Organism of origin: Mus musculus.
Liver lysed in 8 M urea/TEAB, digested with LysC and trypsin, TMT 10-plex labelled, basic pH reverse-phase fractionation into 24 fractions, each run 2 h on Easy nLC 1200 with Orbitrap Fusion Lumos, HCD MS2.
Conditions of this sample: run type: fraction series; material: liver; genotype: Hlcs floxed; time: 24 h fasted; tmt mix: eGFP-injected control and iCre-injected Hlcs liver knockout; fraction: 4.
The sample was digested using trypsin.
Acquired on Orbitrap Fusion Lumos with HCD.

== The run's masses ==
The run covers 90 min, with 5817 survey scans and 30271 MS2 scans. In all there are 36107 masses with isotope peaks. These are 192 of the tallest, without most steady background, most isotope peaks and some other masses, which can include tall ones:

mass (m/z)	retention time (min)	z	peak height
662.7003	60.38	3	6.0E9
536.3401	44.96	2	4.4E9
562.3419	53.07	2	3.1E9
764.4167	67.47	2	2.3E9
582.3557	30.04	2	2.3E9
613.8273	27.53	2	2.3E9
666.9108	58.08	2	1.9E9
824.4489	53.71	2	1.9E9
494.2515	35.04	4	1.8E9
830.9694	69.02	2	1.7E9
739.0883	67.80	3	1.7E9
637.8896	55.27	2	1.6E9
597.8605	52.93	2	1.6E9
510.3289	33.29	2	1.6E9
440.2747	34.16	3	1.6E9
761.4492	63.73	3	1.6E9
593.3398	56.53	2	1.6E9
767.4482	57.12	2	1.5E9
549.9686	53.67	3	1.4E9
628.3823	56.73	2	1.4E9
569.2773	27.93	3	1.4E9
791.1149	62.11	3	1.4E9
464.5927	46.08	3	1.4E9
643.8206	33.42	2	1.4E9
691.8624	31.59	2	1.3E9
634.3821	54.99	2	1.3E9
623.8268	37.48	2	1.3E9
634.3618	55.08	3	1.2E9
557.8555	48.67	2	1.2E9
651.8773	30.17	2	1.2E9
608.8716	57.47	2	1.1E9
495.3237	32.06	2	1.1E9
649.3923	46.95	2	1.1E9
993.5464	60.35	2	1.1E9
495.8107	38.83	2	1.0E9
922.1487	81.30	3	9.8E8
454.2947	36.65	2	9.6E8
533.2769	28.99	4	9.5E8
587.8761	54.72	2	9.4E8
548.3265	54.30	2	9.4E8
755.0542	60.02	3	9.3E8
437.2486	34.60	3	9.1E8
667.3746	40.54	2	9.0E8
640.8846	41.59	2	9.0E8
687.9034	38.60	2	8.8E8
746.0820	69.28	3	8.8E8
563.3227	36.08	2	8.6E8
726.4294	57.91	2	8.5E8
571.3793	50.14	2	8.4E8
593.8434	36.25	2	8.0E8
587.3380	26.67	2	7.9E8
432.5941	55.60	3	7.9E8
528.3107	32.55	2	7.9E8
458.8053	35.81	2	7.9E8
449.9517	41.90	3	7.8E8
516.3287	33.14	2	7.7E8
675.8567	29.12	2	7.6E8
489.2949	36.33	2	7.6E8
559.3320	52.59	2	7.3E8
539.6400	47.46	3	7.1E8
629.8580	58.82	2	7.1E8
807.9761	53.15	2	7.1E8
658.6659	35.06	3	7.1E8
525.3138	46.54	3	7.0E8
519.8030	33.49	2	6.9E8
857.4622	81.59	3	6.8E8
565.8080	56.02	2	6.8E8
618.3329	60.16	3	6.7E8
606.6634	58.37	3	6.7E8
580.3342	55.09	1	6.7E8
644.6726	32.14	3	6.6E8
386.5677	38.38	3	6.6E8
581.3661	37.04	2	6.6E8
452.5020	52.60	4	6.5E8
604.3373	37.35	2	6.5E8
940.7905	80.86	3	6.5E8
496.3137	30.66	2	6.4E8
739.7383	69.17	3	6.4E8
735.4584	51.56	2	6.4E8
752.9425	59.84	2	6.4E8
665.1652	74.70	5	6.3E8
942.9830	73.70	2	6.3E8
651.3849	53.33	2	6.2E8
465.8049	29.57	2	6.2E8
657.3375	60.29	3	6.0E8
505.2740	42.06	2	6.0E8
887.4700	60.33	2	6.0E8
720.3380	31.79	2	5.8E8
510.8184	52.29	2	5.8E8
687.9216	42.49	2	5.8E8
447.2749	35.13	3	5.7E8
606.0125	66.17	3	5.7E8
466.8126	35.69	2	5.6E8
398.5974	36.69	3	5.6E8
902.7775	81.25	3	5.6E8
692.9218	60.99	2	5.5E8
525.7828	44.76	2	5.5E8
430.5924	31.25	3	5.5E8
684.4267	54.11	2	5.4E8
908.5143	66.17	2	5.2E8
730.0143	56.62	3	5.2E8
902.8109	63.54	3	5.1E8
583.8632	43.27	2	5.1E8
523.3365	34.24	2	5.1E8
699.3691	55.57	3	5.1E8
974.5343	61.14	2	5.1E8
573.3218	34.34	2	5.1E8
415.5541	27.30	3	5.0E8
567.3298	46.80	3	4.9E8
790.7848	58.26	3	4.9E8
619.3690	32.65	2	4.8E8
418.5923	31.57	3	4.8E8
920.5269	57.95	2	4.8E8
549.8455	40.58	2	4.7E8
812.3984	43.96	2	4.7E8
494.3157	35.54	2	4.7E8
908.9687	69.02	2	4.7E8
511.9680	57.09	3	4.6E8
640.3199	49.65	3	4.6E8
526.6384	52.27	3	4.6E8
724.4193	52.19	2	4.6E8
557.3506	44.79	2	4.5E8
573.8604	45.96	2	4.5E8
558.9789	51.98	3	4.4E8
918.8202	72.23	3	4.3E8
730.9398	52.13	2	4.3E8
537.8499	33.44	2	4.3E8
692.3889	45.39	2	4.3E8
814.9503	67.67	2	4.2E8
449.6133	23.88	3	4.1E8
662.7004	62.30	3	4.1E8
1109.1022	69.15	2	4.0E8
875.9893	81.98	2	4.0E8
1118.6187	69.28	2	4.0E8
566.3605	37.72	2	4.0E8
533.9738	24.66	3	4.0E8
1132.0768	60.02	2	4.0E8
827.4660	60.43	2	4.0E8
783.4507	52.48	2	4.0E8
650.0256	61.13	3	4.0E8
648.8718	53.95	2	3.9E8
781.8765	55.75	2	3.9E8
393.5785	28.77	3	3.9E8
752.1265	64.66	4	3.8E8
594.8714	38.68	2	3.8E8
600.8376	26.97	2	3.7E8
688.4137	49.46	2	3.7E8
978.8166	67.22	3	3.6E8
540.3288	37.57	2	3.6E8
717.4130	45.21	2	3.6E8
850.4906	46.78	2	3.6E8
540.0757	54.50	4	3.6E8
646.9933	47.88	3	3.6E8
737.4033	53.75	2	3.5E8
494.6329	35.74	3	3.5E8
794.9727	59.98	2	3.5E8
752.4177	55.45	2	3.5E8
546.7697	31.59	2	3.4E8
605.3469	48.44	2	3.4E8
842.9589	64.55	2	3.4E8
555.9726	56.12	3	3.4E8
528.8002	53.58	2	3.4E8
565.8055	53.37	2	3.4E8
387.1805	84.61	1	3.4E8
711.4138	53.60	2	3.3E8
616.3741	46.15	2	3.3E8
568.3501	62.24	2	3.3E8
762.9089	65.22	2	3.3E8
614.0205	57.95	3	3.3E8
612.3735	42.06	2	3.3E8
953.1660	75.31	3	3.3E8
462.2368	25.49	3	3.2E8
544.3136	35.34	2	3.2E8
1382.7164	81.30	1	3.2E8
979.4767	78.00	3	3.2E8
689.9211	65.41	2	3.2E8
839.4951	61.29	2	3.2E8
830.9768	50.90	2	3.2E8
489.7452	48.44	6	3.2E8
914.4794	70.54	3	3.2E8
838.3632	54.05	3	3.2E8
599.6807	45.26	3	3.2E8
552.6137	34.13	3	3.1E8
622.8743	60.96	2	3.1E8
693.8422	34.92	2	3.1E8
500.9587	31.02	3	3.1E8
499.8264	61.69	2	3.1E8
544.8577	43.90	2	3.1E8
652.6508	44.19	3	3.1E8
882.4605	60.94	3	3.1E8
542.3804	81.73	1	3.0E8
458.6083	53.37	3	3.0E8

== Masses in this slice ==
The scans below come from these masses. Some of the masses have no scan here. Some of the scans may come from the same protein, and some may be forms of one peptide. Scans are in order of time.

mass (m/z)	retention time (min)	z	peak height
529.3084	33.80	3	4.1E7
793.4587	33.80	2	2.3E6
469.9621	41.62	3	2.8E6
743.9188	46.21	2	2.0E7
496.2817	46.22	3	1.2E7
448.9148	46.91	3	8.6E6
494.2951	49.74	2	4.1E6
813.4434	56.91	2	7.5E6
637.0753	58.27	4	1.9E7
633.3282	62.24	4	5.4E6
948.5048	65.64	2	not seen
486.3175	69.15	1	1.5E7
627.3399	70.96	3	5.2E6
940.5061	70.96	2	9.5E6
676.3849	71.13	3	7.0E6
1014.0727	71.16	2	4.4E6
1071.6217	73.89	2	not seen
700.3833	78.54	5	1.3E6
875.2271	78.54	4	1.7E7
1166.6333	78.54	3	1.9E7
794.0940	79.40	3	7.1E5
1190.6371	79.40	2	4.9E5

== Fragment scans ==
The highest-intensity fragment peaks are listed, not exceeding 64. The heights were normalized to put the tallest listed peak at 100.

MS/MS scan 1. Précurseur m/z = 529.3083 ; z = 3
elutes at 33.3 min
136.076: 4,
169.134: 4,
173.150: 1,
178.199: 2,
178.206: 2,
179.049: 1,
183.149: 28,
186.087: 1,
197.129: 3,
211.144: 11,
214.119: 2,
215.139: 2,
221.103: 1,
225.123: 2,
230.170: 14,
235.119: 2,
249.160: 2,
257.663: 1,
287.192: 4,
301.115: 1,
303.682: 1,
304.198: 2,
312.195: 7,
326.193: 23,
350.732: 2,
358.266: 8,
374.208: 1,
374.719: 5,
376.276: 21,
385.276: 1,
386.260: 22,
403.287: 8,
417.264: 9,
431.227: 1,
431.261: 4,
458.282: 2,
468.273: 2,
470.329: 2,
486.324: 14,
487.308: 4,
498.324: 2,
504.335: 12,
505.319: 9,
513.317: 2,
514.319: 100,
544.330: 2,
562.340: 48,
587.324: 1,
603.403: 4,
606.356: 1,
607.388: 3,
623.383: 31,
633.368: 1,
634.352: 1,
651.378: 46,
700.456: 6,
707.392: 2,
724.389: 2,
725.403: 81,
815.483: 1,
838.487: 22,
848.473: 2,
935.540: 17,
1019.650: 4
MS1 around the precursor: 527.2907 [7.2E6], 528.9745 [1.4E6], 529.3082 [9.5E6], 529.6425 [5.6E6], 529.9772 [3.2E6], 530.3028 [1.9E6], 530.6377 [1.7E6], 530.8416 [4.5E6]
Matched peaks:
mz,ion
376.28,y1 +K(tmt)
505.32,y2 +E
562.34,y3 +G
725.40,y4 +Y
838.49,y5 +L
935.54,y6 +P
468.27,y6²⁺
287.19,b1 +(tmt)-G
386.26,b2 +V
514.32,b3 +Q
651.38,b4 +H
326.19,b4²⁺
374.72,b5²⁺ +P
431.26,b6²⁺ +L
487.31,y2-H2O
544.33,y3-H2O
707.39,y4-H2O
633.37,b4-H2O
634.35,b4-NH3
358.27,a2
486.32,a3
623.38,a4
183.15,internal PL-CO
211.14,internal PL
235.12,internal HP
374.21,internal PLY
431.23,internal PLYG
136.08,imm. Y
230.17,tag ion
Suggested sequence: (tmt)-GVQHPLYGEK(tmt) (prob. 0.99)
Source protein: Solute carrier organic anion transporter family member 1A1 (Slco1a1, Q9QXZ6)

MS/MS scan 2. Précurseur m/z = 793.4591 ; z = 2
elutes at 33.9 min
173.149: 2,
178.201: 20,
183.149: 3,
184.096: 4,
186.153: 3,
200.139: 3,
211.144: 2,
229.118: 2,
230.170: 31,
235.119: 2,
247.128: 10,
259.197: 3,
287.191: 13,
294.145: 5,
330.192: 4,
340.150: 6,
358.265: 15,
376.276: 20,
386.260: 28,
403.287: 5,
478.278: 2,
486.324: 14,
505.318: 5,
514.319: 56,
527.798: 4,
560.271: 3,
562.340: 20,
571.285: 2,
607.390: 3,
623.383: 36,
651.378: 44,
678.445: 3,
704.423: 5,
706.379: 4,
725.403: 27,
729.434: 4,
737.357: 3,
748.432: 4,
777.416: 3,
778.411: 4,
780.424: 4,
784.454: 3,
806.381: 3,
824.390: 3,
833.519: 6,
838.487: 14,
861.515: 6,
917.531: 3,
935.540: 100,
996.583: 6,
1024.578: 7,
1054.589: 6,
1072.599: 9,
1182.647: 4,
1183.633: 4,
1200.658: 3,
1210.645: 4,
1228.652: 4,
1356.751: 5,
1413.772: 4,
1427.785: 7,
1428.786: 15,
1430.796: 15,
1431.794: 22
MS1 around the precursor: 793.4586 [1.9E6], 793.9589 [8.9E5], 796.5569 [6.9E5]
Same neutral mass as scan 1, at another charge. Recurring here: scan 1's b3, b4, y1, y2, y3, y4, y5 and y6.
Matched peaks:
mz,ion
376.28,y1 +K(tmt)
505.32,y2 +E
562.34,y3 +G
725.40,y4 +Y
838.49,y5 +L
935.54,y6 +P
1072.60,y7 +H
1200.66,y8 +Q
287.19,b1 +(tmt)-G
386.26,b2 +V
514.32,b3 +Q
651.38,b4 +H
748.43,b5 +P
861.52,b6 +L
1024.58,b7 +Y
1210.65,b9 +GE
917.53,y6-H2O
1054.59,y7-H2O
527.80,y7-H2O²⁺
1182.65,y8-H2O
1183.63,y8-NH3
259.20,a1
358.27,a2
486.32,a3
623.38,a4
833.52,a6
996.58,a7
784.45,parent-H2O²⁺
183.15,internal PL-CO
211.14,internal PL
235.12,internal HP
560.27,internal PLYGE
230.17,tag ion
Suggested sequence: (tmt)-GVQHPLYGEK(tmt) (prob. 0.99)
Source protein: Solute carrier organic anion transporter family member 1A1 (Slco1a1, Q9QXZ6)

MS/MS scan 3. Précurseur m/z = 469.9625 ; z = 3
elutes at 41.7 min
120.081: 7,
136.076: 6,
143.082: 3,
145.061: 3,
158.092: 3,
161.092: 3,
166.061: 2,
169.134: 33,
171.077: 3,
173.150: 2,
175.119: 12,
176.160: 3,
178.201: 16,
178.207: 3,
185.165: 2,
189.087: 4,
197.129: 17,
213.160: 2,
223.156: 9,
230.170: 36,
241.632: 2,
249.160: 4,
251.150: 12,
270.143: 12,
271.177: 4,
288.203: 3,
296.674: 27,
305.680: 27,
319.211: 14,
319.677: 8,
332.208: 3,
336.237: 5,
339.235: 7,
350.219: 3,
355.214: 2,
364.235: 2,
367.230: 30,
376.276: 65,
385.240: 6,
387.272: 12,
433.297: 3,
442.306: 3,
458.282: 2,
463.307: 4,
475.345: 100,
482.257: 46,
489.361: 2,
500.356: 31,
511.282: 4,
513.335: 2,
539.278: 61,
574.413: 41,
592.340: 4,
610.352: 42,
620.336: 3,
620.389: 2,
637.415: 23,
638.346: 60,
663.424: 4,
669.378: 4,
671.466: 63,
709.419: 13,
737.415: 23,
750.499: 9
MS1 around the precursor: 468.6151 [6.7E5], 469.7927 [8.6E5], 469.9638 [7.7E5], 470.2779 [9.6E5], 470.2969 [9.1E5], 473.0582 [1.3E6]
Matched peaks:
mz,ion
376.28,y1 +K(tmt)
475.35,y2 +V
574.41,y3 +V
671.47,y4 +P
336.24,y4²⁺
367.23,b1 +(tmt)-H
482.26,b2 +N(deam)
241.63,b2²⁺
539.28,b3 +G
270.14,b3²⁺
638.35,b4 +V
319.68,b4²⁺
737.42,b5 +V
620.34,b4-H2O
339.24,a1
511.28,a3
610.35,a4
709.42,a5
169.13,internal VP-CO
197.13,internal VP
230.17,tag ion
Suggested sequence: (tmt)-HN(deam)GVVPVVK(tmt) (prob. 0.99)
Source protein: Leucine--tRNA ligase, cytoplasmic (Lars1, Q8BMJ2)

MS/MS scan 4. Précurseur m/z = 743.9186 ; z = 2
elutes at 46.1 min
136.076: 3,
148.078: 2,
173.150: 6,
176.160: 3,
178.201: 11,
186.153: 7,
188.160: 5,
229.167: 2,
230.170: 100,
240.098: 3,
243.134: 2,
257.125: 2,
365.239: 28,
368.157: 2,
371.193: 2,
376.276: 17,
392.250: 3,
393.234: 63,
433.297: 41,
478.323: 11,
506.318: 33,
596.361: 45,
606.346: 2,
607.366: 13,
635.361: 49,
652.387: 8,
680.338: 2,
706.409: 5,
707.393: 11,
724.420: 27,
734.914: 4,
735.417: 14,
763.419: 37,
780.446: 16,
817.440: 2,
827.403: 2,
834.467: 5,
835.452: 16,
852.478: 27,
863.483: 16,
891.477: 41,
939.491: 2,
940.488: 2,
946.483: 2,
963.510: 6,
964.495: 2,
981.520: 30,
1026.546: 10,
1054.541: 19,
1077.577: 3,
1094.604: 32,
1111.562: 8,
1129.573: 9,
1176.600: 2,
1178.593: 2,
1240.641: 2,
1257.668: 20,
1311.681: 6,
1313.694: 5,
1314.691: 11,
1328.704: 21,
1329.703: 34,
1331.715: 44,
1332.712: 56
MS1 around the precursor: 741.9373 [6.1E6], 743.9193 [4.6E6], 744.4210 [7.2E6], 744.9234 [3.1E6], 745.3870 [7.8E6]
Matched peaks:
mz,ion
376.28,y1 +K(tmt)
433.30,y2 +G
596.36,y3 +Y
724.42,y4 +Q
852.48,y5 +Q
981.52,y6 +E
1094.60,y7 +L
393.23,b1 +(tmt)-Y
506.32,b2 +L
635.36,b3 +E
763.42,b4 +Q
891.48,b5 +Q
1054.54,b6 +Y
1111.56,b7 +G
706.41,y4-H2O
707.39,y4-NH3
835.45,y5-NH3
963.51,y6-H2O
964.50,y6-NH3
1077.58,y7-NH3
365.24,a1
478.32,a2
607.37,a3
863.48,a5
1026.55,a6
734.91,parent-H2O²⁺
243.13,internal LE
257.13,internal QQ
371.19,internal LEQ
136.08,imm. Y
230.17,tag ion
Suggested sequence: (tmt)-YLEQQYGK(tmt) (prob. 0.99)
Source protein: Solute carrier organic anion transporter family member 1A1 (Slco1a1, Q9QXZ6) (or a close relative)

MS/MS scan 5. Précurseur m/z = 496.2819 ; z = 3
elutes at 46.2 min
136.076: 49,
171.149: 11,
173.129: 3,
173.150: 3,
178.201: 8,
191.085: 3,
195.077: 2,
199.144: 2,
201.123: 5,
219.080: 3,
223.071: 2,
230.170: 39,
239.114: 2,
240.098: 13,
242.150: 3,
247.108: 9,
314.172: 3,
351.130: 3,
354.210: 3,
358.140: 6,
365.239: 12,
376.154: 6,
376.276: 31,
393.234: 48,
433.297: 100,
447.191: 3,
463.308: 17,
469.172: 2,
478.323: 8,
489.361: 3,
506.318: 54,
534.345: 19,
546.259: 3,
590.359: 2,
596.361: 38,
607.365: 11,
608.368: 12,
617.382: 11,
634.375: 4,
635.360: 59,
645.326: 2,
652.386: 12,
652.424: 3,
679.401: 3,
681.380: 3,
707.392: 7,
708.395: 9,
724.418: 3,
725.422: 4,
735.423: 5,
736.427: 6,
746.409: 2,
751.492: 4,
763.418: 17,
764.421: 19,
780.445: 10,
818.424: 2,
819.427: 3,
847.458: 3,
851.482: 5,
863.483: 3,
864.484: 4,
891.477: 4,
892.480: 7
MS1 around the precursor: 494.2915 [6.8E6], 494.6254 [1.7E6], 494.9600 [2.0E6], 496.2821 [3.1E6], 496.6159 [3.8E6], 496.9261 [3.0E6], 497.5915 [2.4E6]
The same neutral mass as scan 4, at another charge and at about the same time. Recurring here: that scan's b2, b3, b4, b5, y1, y2, y3 and y4.
Matched peaks:
mz,ion
376.28,y1 +K(tmt)
433.30,y2 +G
596.36,y3 +Y
724.42,y4 +Q
393.23,b1 +(tmt)-Y
506.32,b2 +L
635.36,b3 +E
763.42,b4 +Q
891.48,b5 +Q
707.39,y4-NH3
365.24,a1
478.32,a2
607.37,a3
735.42,a4
863.48,a5
136.08,imm. Y
230.17,tag ion
Suggested sequence: (tmt)-YLEQQYGK(tmt) (prob. 0.99)
Source protein: Solute carrier organic anion transporter family member 1A1 (Slco1a1, Q9QXZ6) (or a close relative)

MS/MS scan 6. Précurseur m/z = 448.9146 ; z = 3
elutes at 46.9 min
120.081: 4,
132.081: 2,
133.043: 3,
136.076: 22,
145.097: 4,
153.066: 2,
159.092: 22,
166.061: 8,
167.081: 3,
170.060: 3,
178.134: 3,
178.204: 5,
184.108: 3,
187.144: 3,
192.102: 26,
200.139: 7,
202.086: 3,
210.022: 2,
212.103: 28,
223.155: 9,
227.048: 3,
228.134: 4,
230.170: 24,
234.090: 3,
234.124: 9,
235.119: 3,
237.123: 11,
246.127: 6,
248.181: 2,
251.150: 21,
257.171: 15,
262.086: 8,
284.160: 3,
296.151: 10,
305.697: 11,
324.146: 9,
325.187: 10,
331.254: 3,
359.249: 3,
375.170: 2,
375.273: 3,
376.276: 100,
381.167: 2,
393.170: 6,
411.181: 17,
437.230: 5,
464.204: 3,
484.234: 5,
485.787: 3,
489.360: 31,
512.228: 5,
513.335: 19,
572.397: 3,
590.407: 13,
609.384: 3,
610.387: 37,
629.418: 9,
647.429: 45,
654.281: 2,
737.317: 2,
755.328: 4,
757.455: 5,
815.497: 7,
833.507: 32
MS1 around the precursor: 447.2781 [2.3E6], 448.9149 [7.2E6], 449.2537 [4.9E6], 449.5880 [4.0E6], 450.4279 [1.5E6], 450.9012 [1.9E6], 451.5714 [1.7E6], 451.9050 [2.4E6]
Matched peaks:
mz,ion
376.28,y1 +K(tmt)
489.36,y2 +L
590.41,y3 +T
647.43,y4 +G
833.51,y5 +W
485.79,y6²⁺ +H
262.09,b2 +TC(cam)
375.17,b3 +L
512.23,b4 +H
755.33,b6 +WG
359.25,y1-NH3
572.40,y3-H2O
629.42,y4-H2O
815.50,y5-H2O
737.32,b6-H2O
234.09,a2
484.23,a4
223.16,internal LH-CO
251.15,internal LH
296.15,internal HW-CO
324.15,internal HW
381.17,internal HWG
411.18,internal C(cam)LH
437.23,internal LHW
133.04,imm. C(cam)
159.09,imm. W
230.17,tag ion
Suggested sequence: TC(cam)LHWGTLK(tmt) (prob. 0.99)
Source protein: Solute carrier organic anion transporter family member 1A1 (Slco1a1, Q9QXZ6) (or a close relative)

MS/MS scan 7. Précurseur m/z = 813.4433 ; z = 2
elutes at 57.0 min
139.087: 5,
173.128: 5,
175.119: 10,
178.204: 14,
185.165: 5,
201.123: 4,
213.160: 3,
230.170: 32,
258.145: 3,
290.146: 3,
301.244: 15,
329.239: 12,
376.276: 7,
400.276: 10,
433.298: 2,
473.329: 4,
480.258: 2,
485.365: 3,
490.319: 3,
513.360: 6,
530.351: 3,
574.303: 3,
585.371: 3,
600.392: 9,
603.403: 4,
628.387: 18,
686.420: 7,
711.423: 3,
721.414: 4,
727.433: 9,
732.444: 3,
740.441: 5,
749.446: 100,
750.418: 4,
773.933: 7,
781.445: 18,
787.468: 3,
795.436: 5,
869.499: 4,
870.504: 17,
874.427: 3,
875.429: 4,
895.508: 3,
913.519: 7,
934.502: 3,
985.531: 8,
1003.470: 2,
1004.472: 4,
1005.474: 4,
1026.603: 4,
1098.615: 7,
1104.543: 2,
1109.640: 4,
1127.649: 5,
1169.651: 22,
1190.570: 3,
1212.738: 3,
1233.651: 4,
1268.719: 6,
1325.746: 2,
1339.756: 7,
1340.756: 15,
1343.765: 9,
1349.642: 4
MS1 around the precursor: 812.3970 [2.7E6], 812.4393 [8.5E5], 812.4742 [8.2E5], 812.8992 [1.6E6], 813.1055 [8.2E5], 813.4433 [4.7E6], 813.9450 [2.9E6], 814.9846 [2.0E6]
Matched peaks:
mz,ion
175.12,y1 +R
750.42,y6
329.24,b1 +(tmt)-V
400.28,b2 +A
513.36,b3 +L
628.39,b4 +D
585.37,y5-CH4SO
686.42,y6-CH4SO
787.47,y7-CH4SO
934.50,y8-CH4SO
1233.65,y11-CH4SO
711.42,b5-CH4SO
913.52,b7-CH4SO
1026.60,b8-CH4SO
1127.65,b9-CH4SO
301.24,a1
485.37,a3
600.39,a4
781.45,parent-CH4SO²⁺
230.17,tag ion
Suggested sequence: (tmt)-VALDM(ox)TTLTIM(ox)R (prob. 0.99)
Source protein: 26S proteasome regulatory subunit 10B (Psmc6, P62334)

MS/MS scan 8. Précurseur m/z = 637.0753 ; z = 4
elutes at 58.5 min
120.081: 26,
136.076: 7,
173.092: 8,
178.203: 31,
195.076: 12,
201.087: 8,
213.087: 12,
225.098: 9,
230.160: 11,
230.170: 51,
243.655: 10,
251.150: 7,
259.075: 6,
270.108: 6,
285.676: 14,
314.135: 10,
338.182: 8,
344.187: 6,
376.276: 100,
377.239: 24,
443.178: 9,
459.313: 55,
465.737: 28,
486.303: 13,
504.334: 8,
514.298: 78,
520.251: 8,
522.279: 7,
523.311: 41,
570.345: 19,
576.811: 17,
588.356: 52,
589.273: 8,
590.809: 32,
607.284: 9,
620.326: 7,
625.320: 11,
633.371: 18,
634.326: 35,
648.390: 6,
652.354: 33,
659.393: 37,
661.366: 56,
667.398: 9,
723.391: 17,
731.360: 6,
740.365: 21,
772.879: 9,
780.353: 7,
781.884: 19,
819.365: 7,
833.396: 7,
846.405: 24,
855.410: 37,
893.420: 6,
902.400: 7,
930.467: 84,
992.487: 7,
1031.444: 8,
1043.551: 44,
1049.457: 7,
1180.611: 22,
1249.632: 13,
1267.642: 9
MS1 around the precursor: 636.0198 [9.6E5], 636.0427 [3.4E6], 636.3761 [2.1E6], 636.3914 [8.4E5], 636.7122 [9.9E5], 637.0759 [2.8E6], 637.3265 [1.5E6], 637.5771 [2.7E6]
Matched peaks:
mz,ion
376.28,y1 +K(tmt)
523.31,y2 +M(ox)
652.35,y3 +E
723.39,y4 +A
377.24,b1 +(tmt)-F
514.30,b2 +H
661.37,b3 +F
930.47,b6 +PGD
465.74,b6²⁺
1043.55,b7 +I
522.28,b7²⁺
1180.61,b8 +H
590.81,b8²⁺
1267.64,b9 +S
634.33,b9²⁺
740.37,b11²⁺ +PD
855.41,b13²⁺ +TE
459.31,y2-CH4SO
588.36,y3-CH4SO
659.39,y4-CH4SO
1249.63,b9-H2O
625.32,b9-H2O²⁺
731.36,b11-H2O²⁺
781.88,b12-H2O²⁺
846.41,b13-H2O²⁺
486.30,a2
633.37,a3
173.09,internal AE-CO
201.09,internal AE
213.09,internal PD
225.10,internal HS
251.15,internal IH
270.11,internal PGD
314.14,internal PDT
338.18,internal IHS
443.18,internal PDTE
520.25,internal PGDIH
607.28,internal PGDIHS
120.08,imm. F
230.17,tag ion
Suggested sequence: (tmt)-FHFPGDIHSPDTELAEM(ox)K(tmt) (prob. 0.99)
Source protein: Solute carrier organic anion transporter family member 1A1 (Slco1a1, Q9QXZ6)

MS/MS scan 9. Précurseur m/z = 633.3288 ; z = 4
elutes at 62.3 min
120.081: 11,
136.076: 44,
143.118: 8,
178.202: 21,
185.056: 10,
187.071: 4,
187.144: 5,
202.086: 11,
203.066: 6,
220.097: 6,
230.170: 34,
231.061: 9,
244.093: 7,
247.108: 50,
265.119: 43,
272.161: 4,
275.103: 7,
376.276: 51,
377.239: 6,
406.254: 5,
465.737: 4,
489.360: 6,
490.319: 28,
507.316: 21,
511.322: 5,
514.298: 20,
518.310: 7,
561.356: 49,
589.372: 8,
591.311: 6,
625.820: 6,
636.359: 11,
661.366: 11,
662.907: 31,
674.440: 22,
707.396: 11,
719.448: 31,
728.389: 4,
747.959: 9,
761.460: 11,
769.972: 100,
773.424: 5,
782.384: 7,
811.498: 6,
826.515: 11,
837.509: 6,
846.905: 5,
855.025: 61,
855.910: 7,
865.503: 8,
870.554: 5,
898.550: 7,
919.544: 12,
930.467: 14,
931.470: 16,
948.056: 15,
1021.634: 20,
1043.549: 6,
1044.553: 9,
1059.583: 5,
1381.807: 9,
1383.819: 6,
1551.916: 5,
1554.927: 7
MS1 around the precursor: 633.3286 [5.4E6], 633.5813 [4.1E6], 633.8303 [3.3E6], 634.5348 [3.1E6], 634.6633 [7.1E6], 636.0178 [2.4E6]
Matched peaks:
mz,ion
376.28,y1 +K(tmt)
507.32,y2 +M
636.36,y3 +E
707.40,y4 +A
377.24,b1 +(tmt)-F
514.30,b2 +H
661.37,b3 +F
930.47,b6 +PGD
465.74,b6²⁺
1043.55,b7 +I
120.08,imm. F
230.17,tag ion
931.47,b6 M+1
1044.55,b7 M+1
Suggested sequence: (tmt)-FHFPGDIHSPDTELAEMK(tmt) at M+1 (prob. 0.99)
Source protein: Solute carrier organic anion transporter family member 1A1 (Slco1a1, Q9QXZ6)

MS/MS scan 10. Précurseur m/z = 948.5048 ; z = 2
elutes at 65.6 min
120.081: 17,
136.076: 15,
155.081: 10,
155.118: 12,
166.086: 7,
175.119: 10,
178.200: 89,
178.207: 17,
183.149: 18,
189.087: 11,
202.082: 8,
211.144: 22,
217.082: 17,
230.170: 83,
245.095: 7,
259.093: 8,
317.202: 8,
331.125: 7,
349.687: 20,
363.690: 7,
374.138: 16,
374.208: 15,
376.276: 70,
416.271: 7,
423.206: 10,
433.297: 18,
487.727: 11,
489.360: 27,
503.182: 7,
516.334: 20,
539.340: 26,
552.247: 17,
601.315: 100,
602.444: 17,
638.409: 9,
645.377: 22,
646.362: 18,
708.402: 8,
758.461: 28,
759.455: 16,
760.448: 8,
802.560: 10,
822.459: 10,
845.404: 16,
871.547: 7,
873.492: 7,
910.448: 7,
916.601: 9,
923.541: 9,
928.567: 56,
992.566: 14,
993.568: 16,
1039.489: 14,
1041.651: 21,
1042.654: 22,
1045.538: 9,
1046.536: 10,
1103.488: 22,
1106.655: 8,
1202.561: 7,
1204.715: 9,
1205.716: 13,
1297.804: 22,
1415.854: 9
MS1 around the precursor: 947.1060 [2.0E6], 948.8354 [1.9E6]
Matched peaks:
mz,ion
376.28,y1 +K(tmt)
433.30,y2 +G
822.46,y5 +LEM(ox)
992.57,y7 +GI
217.08,b2 +SE
331.13,b3 +N
416.27,y2-NH3
516.33,y3-CH4SO
645.38,y4-CH4SO
758.46,y5-CH4SO
871.55,y6-CH4SO
928.57,y7-CH4SO
1041.65,y8-CH4SO
1204.72,y9-CH4SO
189.09,a2
136.08,imm. Y
230.17,tag ion
993.57,y7 M+1
1042.65,y8-CH4SO M+1
1205.72,y9-CH4SO M+1
Suggested sequence: SENSPLYIGILEM(ox)GK(tmt) (prob. 0.55) or another sequence or form (prob. 0.45)
Source protein: Solute carrier organic anion transporter family member 1A1 (Slco1a1, Q9QXZ6), if the peptide is right

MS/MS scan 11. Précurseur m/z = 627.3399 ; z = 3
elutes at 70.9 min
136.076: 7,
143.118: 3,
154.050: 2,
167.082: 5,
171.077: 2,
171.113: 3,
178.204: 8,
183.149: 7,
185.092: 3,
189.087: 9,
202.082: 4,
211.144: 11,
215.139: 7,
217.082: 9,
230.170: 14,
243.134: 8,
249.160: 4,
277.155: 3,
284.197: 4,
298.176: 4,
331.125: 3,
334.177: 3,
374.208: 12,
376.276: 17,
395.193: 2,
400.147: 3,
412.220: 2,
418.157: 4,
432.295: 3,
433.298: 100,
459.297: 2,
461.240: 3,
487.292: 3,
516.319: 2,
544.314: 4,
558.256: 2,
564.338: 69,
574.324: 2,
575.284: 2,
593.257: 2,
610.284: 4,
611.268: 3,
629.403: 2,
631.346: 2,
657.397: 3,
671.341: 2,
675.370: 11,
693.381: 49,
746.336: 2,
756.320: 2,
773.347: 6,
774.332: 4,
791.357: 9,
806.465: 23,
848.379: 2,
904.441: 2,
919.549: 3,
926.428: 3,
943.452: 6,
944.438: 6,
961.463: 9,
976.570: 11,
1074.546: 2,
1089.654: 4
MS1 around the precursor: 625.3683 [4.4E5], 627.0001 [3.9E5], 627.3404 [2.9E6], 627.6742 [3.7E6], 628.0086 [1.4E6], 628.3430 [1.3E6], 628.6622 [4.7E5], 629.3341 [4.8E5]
Matched peaks:
mz,ion
376.28,y1 +K(tmt)
433.30,y2 +G
564.34,y3 +M
693.38,y4 +E
806.47,y5 +L
919.55,y6 +I
976.57,y7 +G
1089.65,y8 +I
217.08,b2 +SE
331.13,b3 +N
418.16,b4 +S
791.36,b7 +PLY
904.44,b8 +I
961.46,b9 +G
1074.55,b10 +I
675.37,y4-H2O
400.15,b4-H2O
610.28,b6-H2O
611.27,b6-NH3
773.35,b7-H2O
774.33,b7-NH3
943.45,b9-H2O
944.44,b9-NH3
189.09,a2
143.12,internal IG-CO
167.08,internal SP-H2O
171.11,internal IG
183.15,internal PL-CO
185.09,internal SP
202.08,internal NS
211.14,internal PL
215.14,internal LE-CO
243.13,internal LE
249.16,internal LY-CO
277.16,internal LY
284.20,internal IGI
298.18,internal SPL
334.18,internal YIG
374.21,internal PLY
412.22,internal NSPL
461.24,internal SPLY
487.29,internal PLYI
544.31,internal PLYIG
657.40,internal PLYIGI
136.08,imm. Y
230.17,tag ion
Suggested sequence: SENSPLYIGILEMGK(tmt) (prob. 0.99)
Source protein: Solute carrier organic anion transporter family member 1A1 (Slco1a1, Q9QXZ6)

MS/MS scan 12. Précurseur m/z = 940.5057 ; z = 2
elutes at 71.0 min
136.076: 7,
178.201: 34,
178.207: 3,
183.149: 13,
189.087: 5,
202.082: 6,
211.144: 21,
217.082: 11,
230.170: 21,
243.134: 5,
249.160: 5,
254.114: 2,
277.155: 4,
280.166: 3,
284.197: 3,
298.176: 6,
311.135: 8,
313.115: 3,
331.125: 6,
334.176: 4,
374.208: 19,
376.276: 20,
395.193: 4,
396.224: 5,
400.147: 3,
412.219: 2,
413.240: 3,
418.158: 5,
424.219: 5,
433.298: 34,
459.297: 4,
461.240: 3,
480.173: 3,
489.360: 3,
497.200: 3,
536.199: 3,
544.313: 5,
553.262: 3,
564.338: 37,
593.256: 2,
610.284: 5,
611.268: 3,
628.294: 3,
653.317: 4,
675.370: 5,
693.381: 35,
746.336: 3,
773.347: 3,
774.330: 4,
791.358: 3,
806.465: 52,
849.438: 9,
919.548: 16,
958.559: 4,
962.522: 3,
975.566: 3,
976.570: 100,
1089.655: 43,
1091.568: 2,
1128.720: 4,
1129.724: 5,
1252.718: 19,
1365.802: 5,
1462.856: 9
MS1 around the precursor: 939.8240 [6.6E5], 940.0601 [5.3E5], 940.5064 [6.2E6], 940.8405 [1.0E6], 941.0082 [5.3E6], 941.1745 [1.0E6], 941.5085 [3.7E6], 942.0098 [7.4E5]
Same neutral mass as scan 11, in a different charge state and at about the same time. The peaks in common include scan 11's y1, y2, y3, y4, y5, y6, y7 and y8.
Matched peaks:
mz,ion
376.28,y1 +K(tmt)
433.30,y2 +G
564.34,y3 +M
693.38,y4 +E
806.47,y5 +L
919.55,y6 +I
976.57,y7 +G
1089.66,y8 +I
1252.72,y9 +Y
1365.80,y10 +L
1462.86,y11 +P
217.08,b2 +SE
331.13,b3 +N
418.16,b4 +S
628.29,b6 +PL
791.36,b7 +Y
675.37,y4-H2O
958.56,y7-H2O
313.12,b3-H2O
400.15,b4-H2O
497.20,b5-H2O
610.28,b6-H2O
611.27,b6-NH3
773.35,b7-H2O
774.33,b7-NH3
189.09,a2
183.15,internal PL-CO
202.08,internal NS
211.14,internal PL
243.13,internal LE
249.16,internal LY-CO
277.16,internal LY
280.17,internal SPL-H2O
284.20,internal IGI
298.18,internal SPL
334.18,internal YIG
374.21,internal PLY
412.22,internal NSPL
413.24,internal GILE
461.24,internal SPLY
544.31,internal PLYIG
136.08,imm. Y
230.17,tag ion
Suggested sequence: SENSPLYIGILEMGK(tmt) (prob. 0.99)
Source protein: Solute carrier organic anion transporter family member 1A1 (Slco1a1, Q9QXZ6)

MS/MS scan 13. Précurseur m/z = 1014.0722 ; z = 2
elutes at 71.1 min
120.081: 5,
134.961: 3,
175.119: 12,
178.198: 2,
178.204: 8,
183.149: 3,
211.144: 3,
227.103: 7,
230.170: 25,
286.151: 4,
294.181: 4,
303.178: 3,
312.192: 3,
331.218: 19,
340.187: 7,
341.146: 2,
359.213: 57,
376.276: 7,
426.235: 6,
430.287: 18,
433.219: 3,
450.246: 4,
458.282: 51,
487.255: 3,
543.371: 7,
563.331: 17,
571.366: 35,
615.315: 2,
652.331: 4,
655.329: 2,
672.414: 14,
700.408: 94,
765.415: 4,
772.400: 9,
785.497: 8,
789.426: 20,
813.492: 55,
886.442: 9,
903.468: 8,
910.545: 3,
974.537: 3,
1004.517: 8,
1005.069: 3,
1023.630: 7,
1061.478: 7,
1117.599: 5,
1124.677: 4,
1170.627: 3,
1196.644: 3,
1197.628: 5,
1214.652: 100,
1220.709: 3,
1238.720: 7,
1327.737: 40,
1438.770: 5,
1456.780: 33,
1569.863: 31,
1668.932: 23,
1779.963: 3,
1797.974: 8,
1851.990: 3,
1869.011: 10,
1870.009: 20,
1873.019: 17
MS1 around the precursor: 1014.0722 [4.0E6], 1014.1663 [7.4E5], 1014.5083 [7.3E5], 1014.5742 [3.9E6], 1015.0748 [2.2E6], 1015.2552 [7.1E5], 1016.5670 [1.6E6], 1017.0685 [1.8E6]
Matched peaks:
mz,ion
175.12,y1 +R
303.18,y2 +Q
450.25,y3 +F
563.33,y4 +L
789.43,y6 +PE
903.47,y7 +N
1004.52,y8 +T
1117.60,y9 +L
1214.65,y10 +P
1327.74,y11 +L
1456.78,y12 +E
1569.86,y13 +I
1668.93,y14 +V
359.21,b1 +(tmt)-E
458.28,b2 +V
571.37,b3 +I
700.41,b4 +E
813.49,b5 +L
910.55,b6 +P
1023.63,b7 +L
1124.68,b8 +T
1238.72,b9 +N
286.15,y2-NH3
433.22,y3-NH3
772.40,y6-NH3
886.44,y7-NH3
1196.64,y10-H2O
1197.63,y10-NH3
1438.77,y12-H2O
1220.71,b9-H2O
331.22,a1
430.29,a2
543.37,a3
672.41,a4
785.50,a5
1005.07,parent-H2O²⁺
183.15,internal LP-CO
211.14,internal LP
227.10,internal PE
294.18,internal PLT-H2O
312.19,internal PLT
340.19,internal ELP
341.15,internal NPE
426.24,internal PLTN
487.26,internal PELF
615.32,internal PELFQ
652.33,internal PLTNPE
120.08,imm. F
230.17,tag ion
Suggested sequence: (tmt)-EVIELPLTNPELFQR (prob. 0.99)
Source protein: 26S proteasome regulatory subunit 10B (Psmc6, P62334)

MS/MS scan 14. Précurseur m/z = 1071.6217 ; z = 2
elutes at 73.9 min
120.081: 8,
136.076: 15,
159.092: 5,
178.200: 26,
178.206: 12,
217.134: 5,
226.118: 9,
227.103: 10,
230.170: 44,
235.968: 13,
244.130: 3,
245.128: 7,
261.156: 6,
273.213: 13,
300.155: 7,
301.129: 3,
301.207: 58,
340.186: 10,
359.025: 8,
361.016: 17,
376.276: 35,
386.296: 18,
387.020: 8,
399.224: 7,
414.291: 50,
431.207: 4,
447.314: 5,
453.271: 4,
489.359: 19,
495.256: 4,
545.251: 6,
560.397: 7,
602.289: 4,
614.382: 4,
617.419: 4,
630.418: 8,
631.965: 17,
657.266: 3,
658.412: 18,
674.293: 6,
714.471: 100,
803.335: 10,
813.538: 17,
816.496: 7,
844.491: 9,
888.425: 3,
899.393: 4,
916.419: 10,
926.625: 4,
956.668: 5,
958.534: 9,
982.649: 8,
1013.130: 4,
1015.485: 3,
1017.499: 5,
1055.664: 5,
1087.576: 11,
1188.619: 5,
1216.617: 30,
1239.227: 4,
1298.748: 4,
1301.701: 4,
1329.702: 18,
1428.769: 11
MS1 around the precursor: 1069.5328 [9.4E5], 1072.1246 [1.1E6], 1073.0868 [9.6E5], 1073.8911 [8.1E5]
Matched peaks:
mz,ion
376.28,y1 +K(tmt)
489.36,y2 +I
617.42,y3 +Q
714.47,y4 +P
813.54,y5 +V
926.63,y6 +I
1055.66,y7 +E
1298.75,y9 +NE
301.21,b1 +(tmt)-A
414.29,b2 +L
658.41,b4 +PF
844.49,b5 +W
958.53,b6 +N
1087.58,b7 +E
1216.62,b8 +E
1329.70,b9 +I
1428.77,b10 +V
273.21,a1
386.30,a2
630.42,a4
816.50,a5
1188.62,a8
1301.70,a9
217.13,internal PF-CO
226.12,internal PQ
245.13,internal PF
301.13,internal WN
431.21,internal PFW
545.25,internal PFWN
674.29,internal PFWNE
803.34,internal PFWNEE
120.08,imm. F
159.09,imm. W
230.17,tag ion
Suggested sequence: (tmt)-ALPFWNEEIVPQIK(tmt) (prob. 0.99)
Source protein: Phosphoglycerate mutase 1 (Pgam1, Q9DBJ1)

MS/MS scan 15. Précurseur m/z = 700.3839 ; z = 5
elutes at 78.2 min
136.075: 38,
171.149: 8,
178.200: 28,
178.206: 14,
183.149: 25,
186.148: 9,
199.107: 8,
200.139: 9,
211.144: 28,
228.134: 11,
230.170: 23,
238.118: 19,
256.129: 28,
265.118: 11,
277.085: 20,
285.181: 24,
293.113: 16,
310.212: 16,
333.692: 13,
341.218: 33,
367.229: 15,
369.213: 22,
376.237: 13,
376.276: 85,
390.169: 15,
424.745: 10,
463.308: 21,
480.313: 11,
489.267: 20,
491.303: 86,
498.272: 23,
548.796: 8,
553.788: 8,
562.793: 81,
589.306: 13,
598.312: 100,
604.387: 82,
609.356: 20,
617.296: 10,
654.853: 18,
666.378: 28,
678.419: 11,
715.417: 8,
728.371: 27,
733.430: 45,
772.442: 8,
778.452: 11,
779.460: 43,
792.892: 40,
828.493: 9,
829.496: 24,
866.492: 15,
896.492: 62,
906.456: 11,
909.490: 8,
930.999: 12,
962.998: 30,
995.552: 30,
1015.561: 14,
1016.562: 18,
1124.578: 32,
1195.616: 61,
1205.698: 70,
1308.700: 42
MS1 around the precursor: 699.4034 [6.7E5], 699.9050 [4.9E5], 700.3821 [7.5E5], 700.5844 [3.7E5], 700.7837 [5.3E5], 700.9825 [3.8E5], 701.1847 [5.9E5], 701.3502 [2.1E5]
Matched peaks:
mz,ion
376.28,y1 +K(tmt)
491.30,y2 +D
604.39,y3 +L
733.43,y4 +E
896.49,y5 +Y
1205.70,y8 +PIV
367.23,b1 +(tmt)-H
480.31,b2 +L
609.36,b3 +E
666.38,b4 +G
333.69,b4²⁺
779.46,b5 +L
866.49,b6 +S
498.27,b7²⁺ +E
1124.58,b8 +E
562.79,b8²⁺
1195.62,b9 +A
598.31,b9²⁺
1308.70,b10 +I
654.85,b10²⁺
728.37,b11²⁺ +M(ox)
792.89,b12²⁺ +E
906.46,b14²⁺ +LN
963.00,b15²⁺ +L
715.42,y4-H2O
778.45,y12-H2O²⁺
424.75,b6-H2O²⁺
489.27,b7-H2O²⁺
553.79,b8-H2O²⁺
589.31,b9-H2O²⁺
183.15,internal LP-CO
199.11,internal PT
200.14,internal LN-CO
211.14,internal LP
228.13,internal LN
238.12,internal PTG-H2O
256.13,internal PTG
265.12,internal YE-CO
277.09,internal M(ox)E
293.11,internal YE
310.21,internal PIV
341.22,internal LNL
369.21,internal LPTG
390.17,internal IM(ox)E
136.08,imm. Y
230.17,tag ion
Suggested sequence: (tmt)-HLEGLSEEAIM(ox)ELNLPTGIPIVYELDK(tmt) (prob. 0.99)
Source protein: Phosphoglycerate mutase 1 (Pgam1, Q9DBJ1)

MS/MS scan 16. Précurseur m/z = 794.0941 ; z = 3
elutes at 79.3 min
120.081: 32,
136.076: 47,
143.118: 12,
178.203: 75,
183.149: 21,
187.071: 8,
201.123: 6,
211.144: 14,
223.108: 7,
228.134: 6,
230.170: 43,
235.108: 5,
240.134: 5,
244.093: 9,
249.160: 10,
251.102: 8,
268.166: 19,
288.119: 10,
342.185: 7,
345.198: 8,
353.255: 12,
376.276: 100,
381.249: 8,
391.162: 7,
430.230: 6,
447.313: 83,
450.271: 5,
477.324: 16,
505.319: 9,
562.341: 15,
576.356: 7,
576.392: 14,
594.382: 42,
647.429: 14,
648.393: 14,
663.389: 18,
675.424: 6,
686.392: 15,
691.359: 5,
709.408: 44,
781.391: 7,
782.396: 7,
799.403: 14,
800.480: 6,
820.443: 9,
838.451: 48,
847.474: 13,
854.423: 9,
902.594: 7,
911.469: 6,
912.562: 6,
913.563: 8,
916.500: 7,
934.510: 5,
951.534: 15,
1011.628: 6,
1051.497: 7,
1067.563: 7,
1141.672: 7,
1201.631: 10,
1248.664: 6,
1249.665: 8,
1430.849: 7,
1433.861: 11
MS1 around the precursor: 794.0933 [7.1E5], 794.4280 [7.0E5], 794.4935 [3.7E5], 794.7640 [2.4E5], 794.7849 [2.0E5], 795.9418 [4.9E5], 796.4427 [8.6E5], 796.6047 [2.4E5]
Matched peaks:
mz,ion
376.28,y1 +K(tmt)
447.31,y2 +A
594.38,y3 +F
709.41,y4 +D
838.45,y5 +E
951.53,y6 +I
1201.63,y8 +SY
228.13,b3 +GIG
799.40,b8
820.44,y5-H2O
934.51,y6-NH3
781.39,b8-H2O
1248.66,b13-H2O
143.12,a2
183.15,internal PI-CO
187.07,internal GE
201.12,internal IS
211.14,internal PI
223.11,internal SY-CO
251.10,internal SY
268.17,internal PLG
288.12,internal GET
342.19,internal PIM
381.25,internal PLGI
120.08,imm. F
136.08,imm. Y
230.17,tag ion
1249.67,b13-H2O M+1
Suggested sequence: GIGETPIMPLGISYIEDFAK(tmt) (prob. 0.90)
Source protein: Solute carrier organic anion transporter family member 1A1 (Slco1a1, Q9QXZ6) (or a close relative)

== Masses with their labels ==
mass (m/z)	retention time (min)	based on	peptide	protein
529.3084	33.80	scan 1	(tmt)-GVQHPLYGEK(tmt)	Slco1a1
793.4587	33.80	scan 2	(tmt)-GVQHPLYGEK(tmt)	Slco1a1
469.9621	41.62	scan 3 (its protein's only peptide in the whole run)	(tmt)-HN(deam)GVVPVVK(tmt)	Lars1 (rests on one peptide)
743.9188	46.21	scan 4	(tmt)-YLEQQYGK(tmt)	Slco1a1 (or a close relative)
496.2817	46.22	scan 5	(tmt)-YLEQQYGK(tmt)	Slco1a1 (or a close relative)
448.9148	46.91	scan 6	TC(cam)LHWGTLK(tmt)	Slco1a1 (or a close relative)
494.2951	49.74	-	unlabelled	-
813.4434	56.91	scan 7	(tmt)-VALDM(ox)TTLTIM(ox)R	Psmc6
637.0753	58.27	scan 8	(tmt)-FHFPGDIHSPDTELAEM(ox)K(tmt)	Slco1a1
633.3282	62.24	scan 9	(tmt)-FHFPGDIHSPDTELAEMK(tmt) at M+1	Slco1a1
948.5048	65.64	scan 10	SENSPLYIGILEM(ox)GK(tmt) (uncertain)	Slco1a1, if the peptide is right
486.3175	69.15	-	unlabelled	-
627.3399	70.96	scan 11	SENSPLYIGILEMGK(tmt)	Slco1a1
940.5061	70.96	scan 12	SENSPLYIGILEMGK(tmt)	Slco1a1
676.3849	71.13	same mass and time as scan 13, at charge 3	(tmt)-EVIELPLTNPELFQR	Psmc6
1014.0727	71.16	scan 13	(tmt)-EVIELPLTNPELFQR	Psmc6
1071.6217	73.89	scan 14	(tmt)-ALPFWNEEIVPQIK(tmt)	Pgam1
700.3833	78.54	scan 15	(tmt)-HLEGLSEEAIM(ox)ELNLPTGIPIVYELDK(tmt)	Pgam1
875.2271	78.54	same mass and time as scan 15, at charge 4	(tmt)-HLEGLSEEAIM(ox)ELNLPTGIPIVYELDK(tmt)	Pgam1
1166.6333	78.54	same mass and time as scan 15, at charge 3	(tmt)-HLEGLSEEAIM(ox)ELNLPTGIPIVYELDK(tmt)	Pgam1
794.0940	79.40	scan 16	GIGETPIMPLGISYIEDFAK(tmt)	Slco1a1 (or a close relative)
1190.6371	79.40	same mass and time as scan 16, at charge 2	GIGETPIMPLGISYIEDFAK(tmt)	Slco1a1 (or a close relative)

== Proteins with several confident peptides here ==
- Scans 1, 2, 4, 5, 6, 8, 9, 11, 12 and 16: 6 peptides of Solute carrier organic anion transporter family member 1A1 (Slco1a1, Q9QXZ6). These scans cover residues 169-203, 342-349, 424-433, 574-582 and 626-643 of its 670 residues. 3 of the peptides could also come from a close relative. Scan 10 may belong here too.
- Scans 7 and 13: 2 peptides of 26S proteasome regulatory subunit 10B (Psmc6, P62334). These scans cover residues 98-109 and 147-161 of its 389 residues.
- Scans 14 and 15: 2 peptides of Phosphoglycerate mutase 1 (Pgam1, Q9DBJ1). These scans cover residues 163-176 and 196-222 of its 254 residues.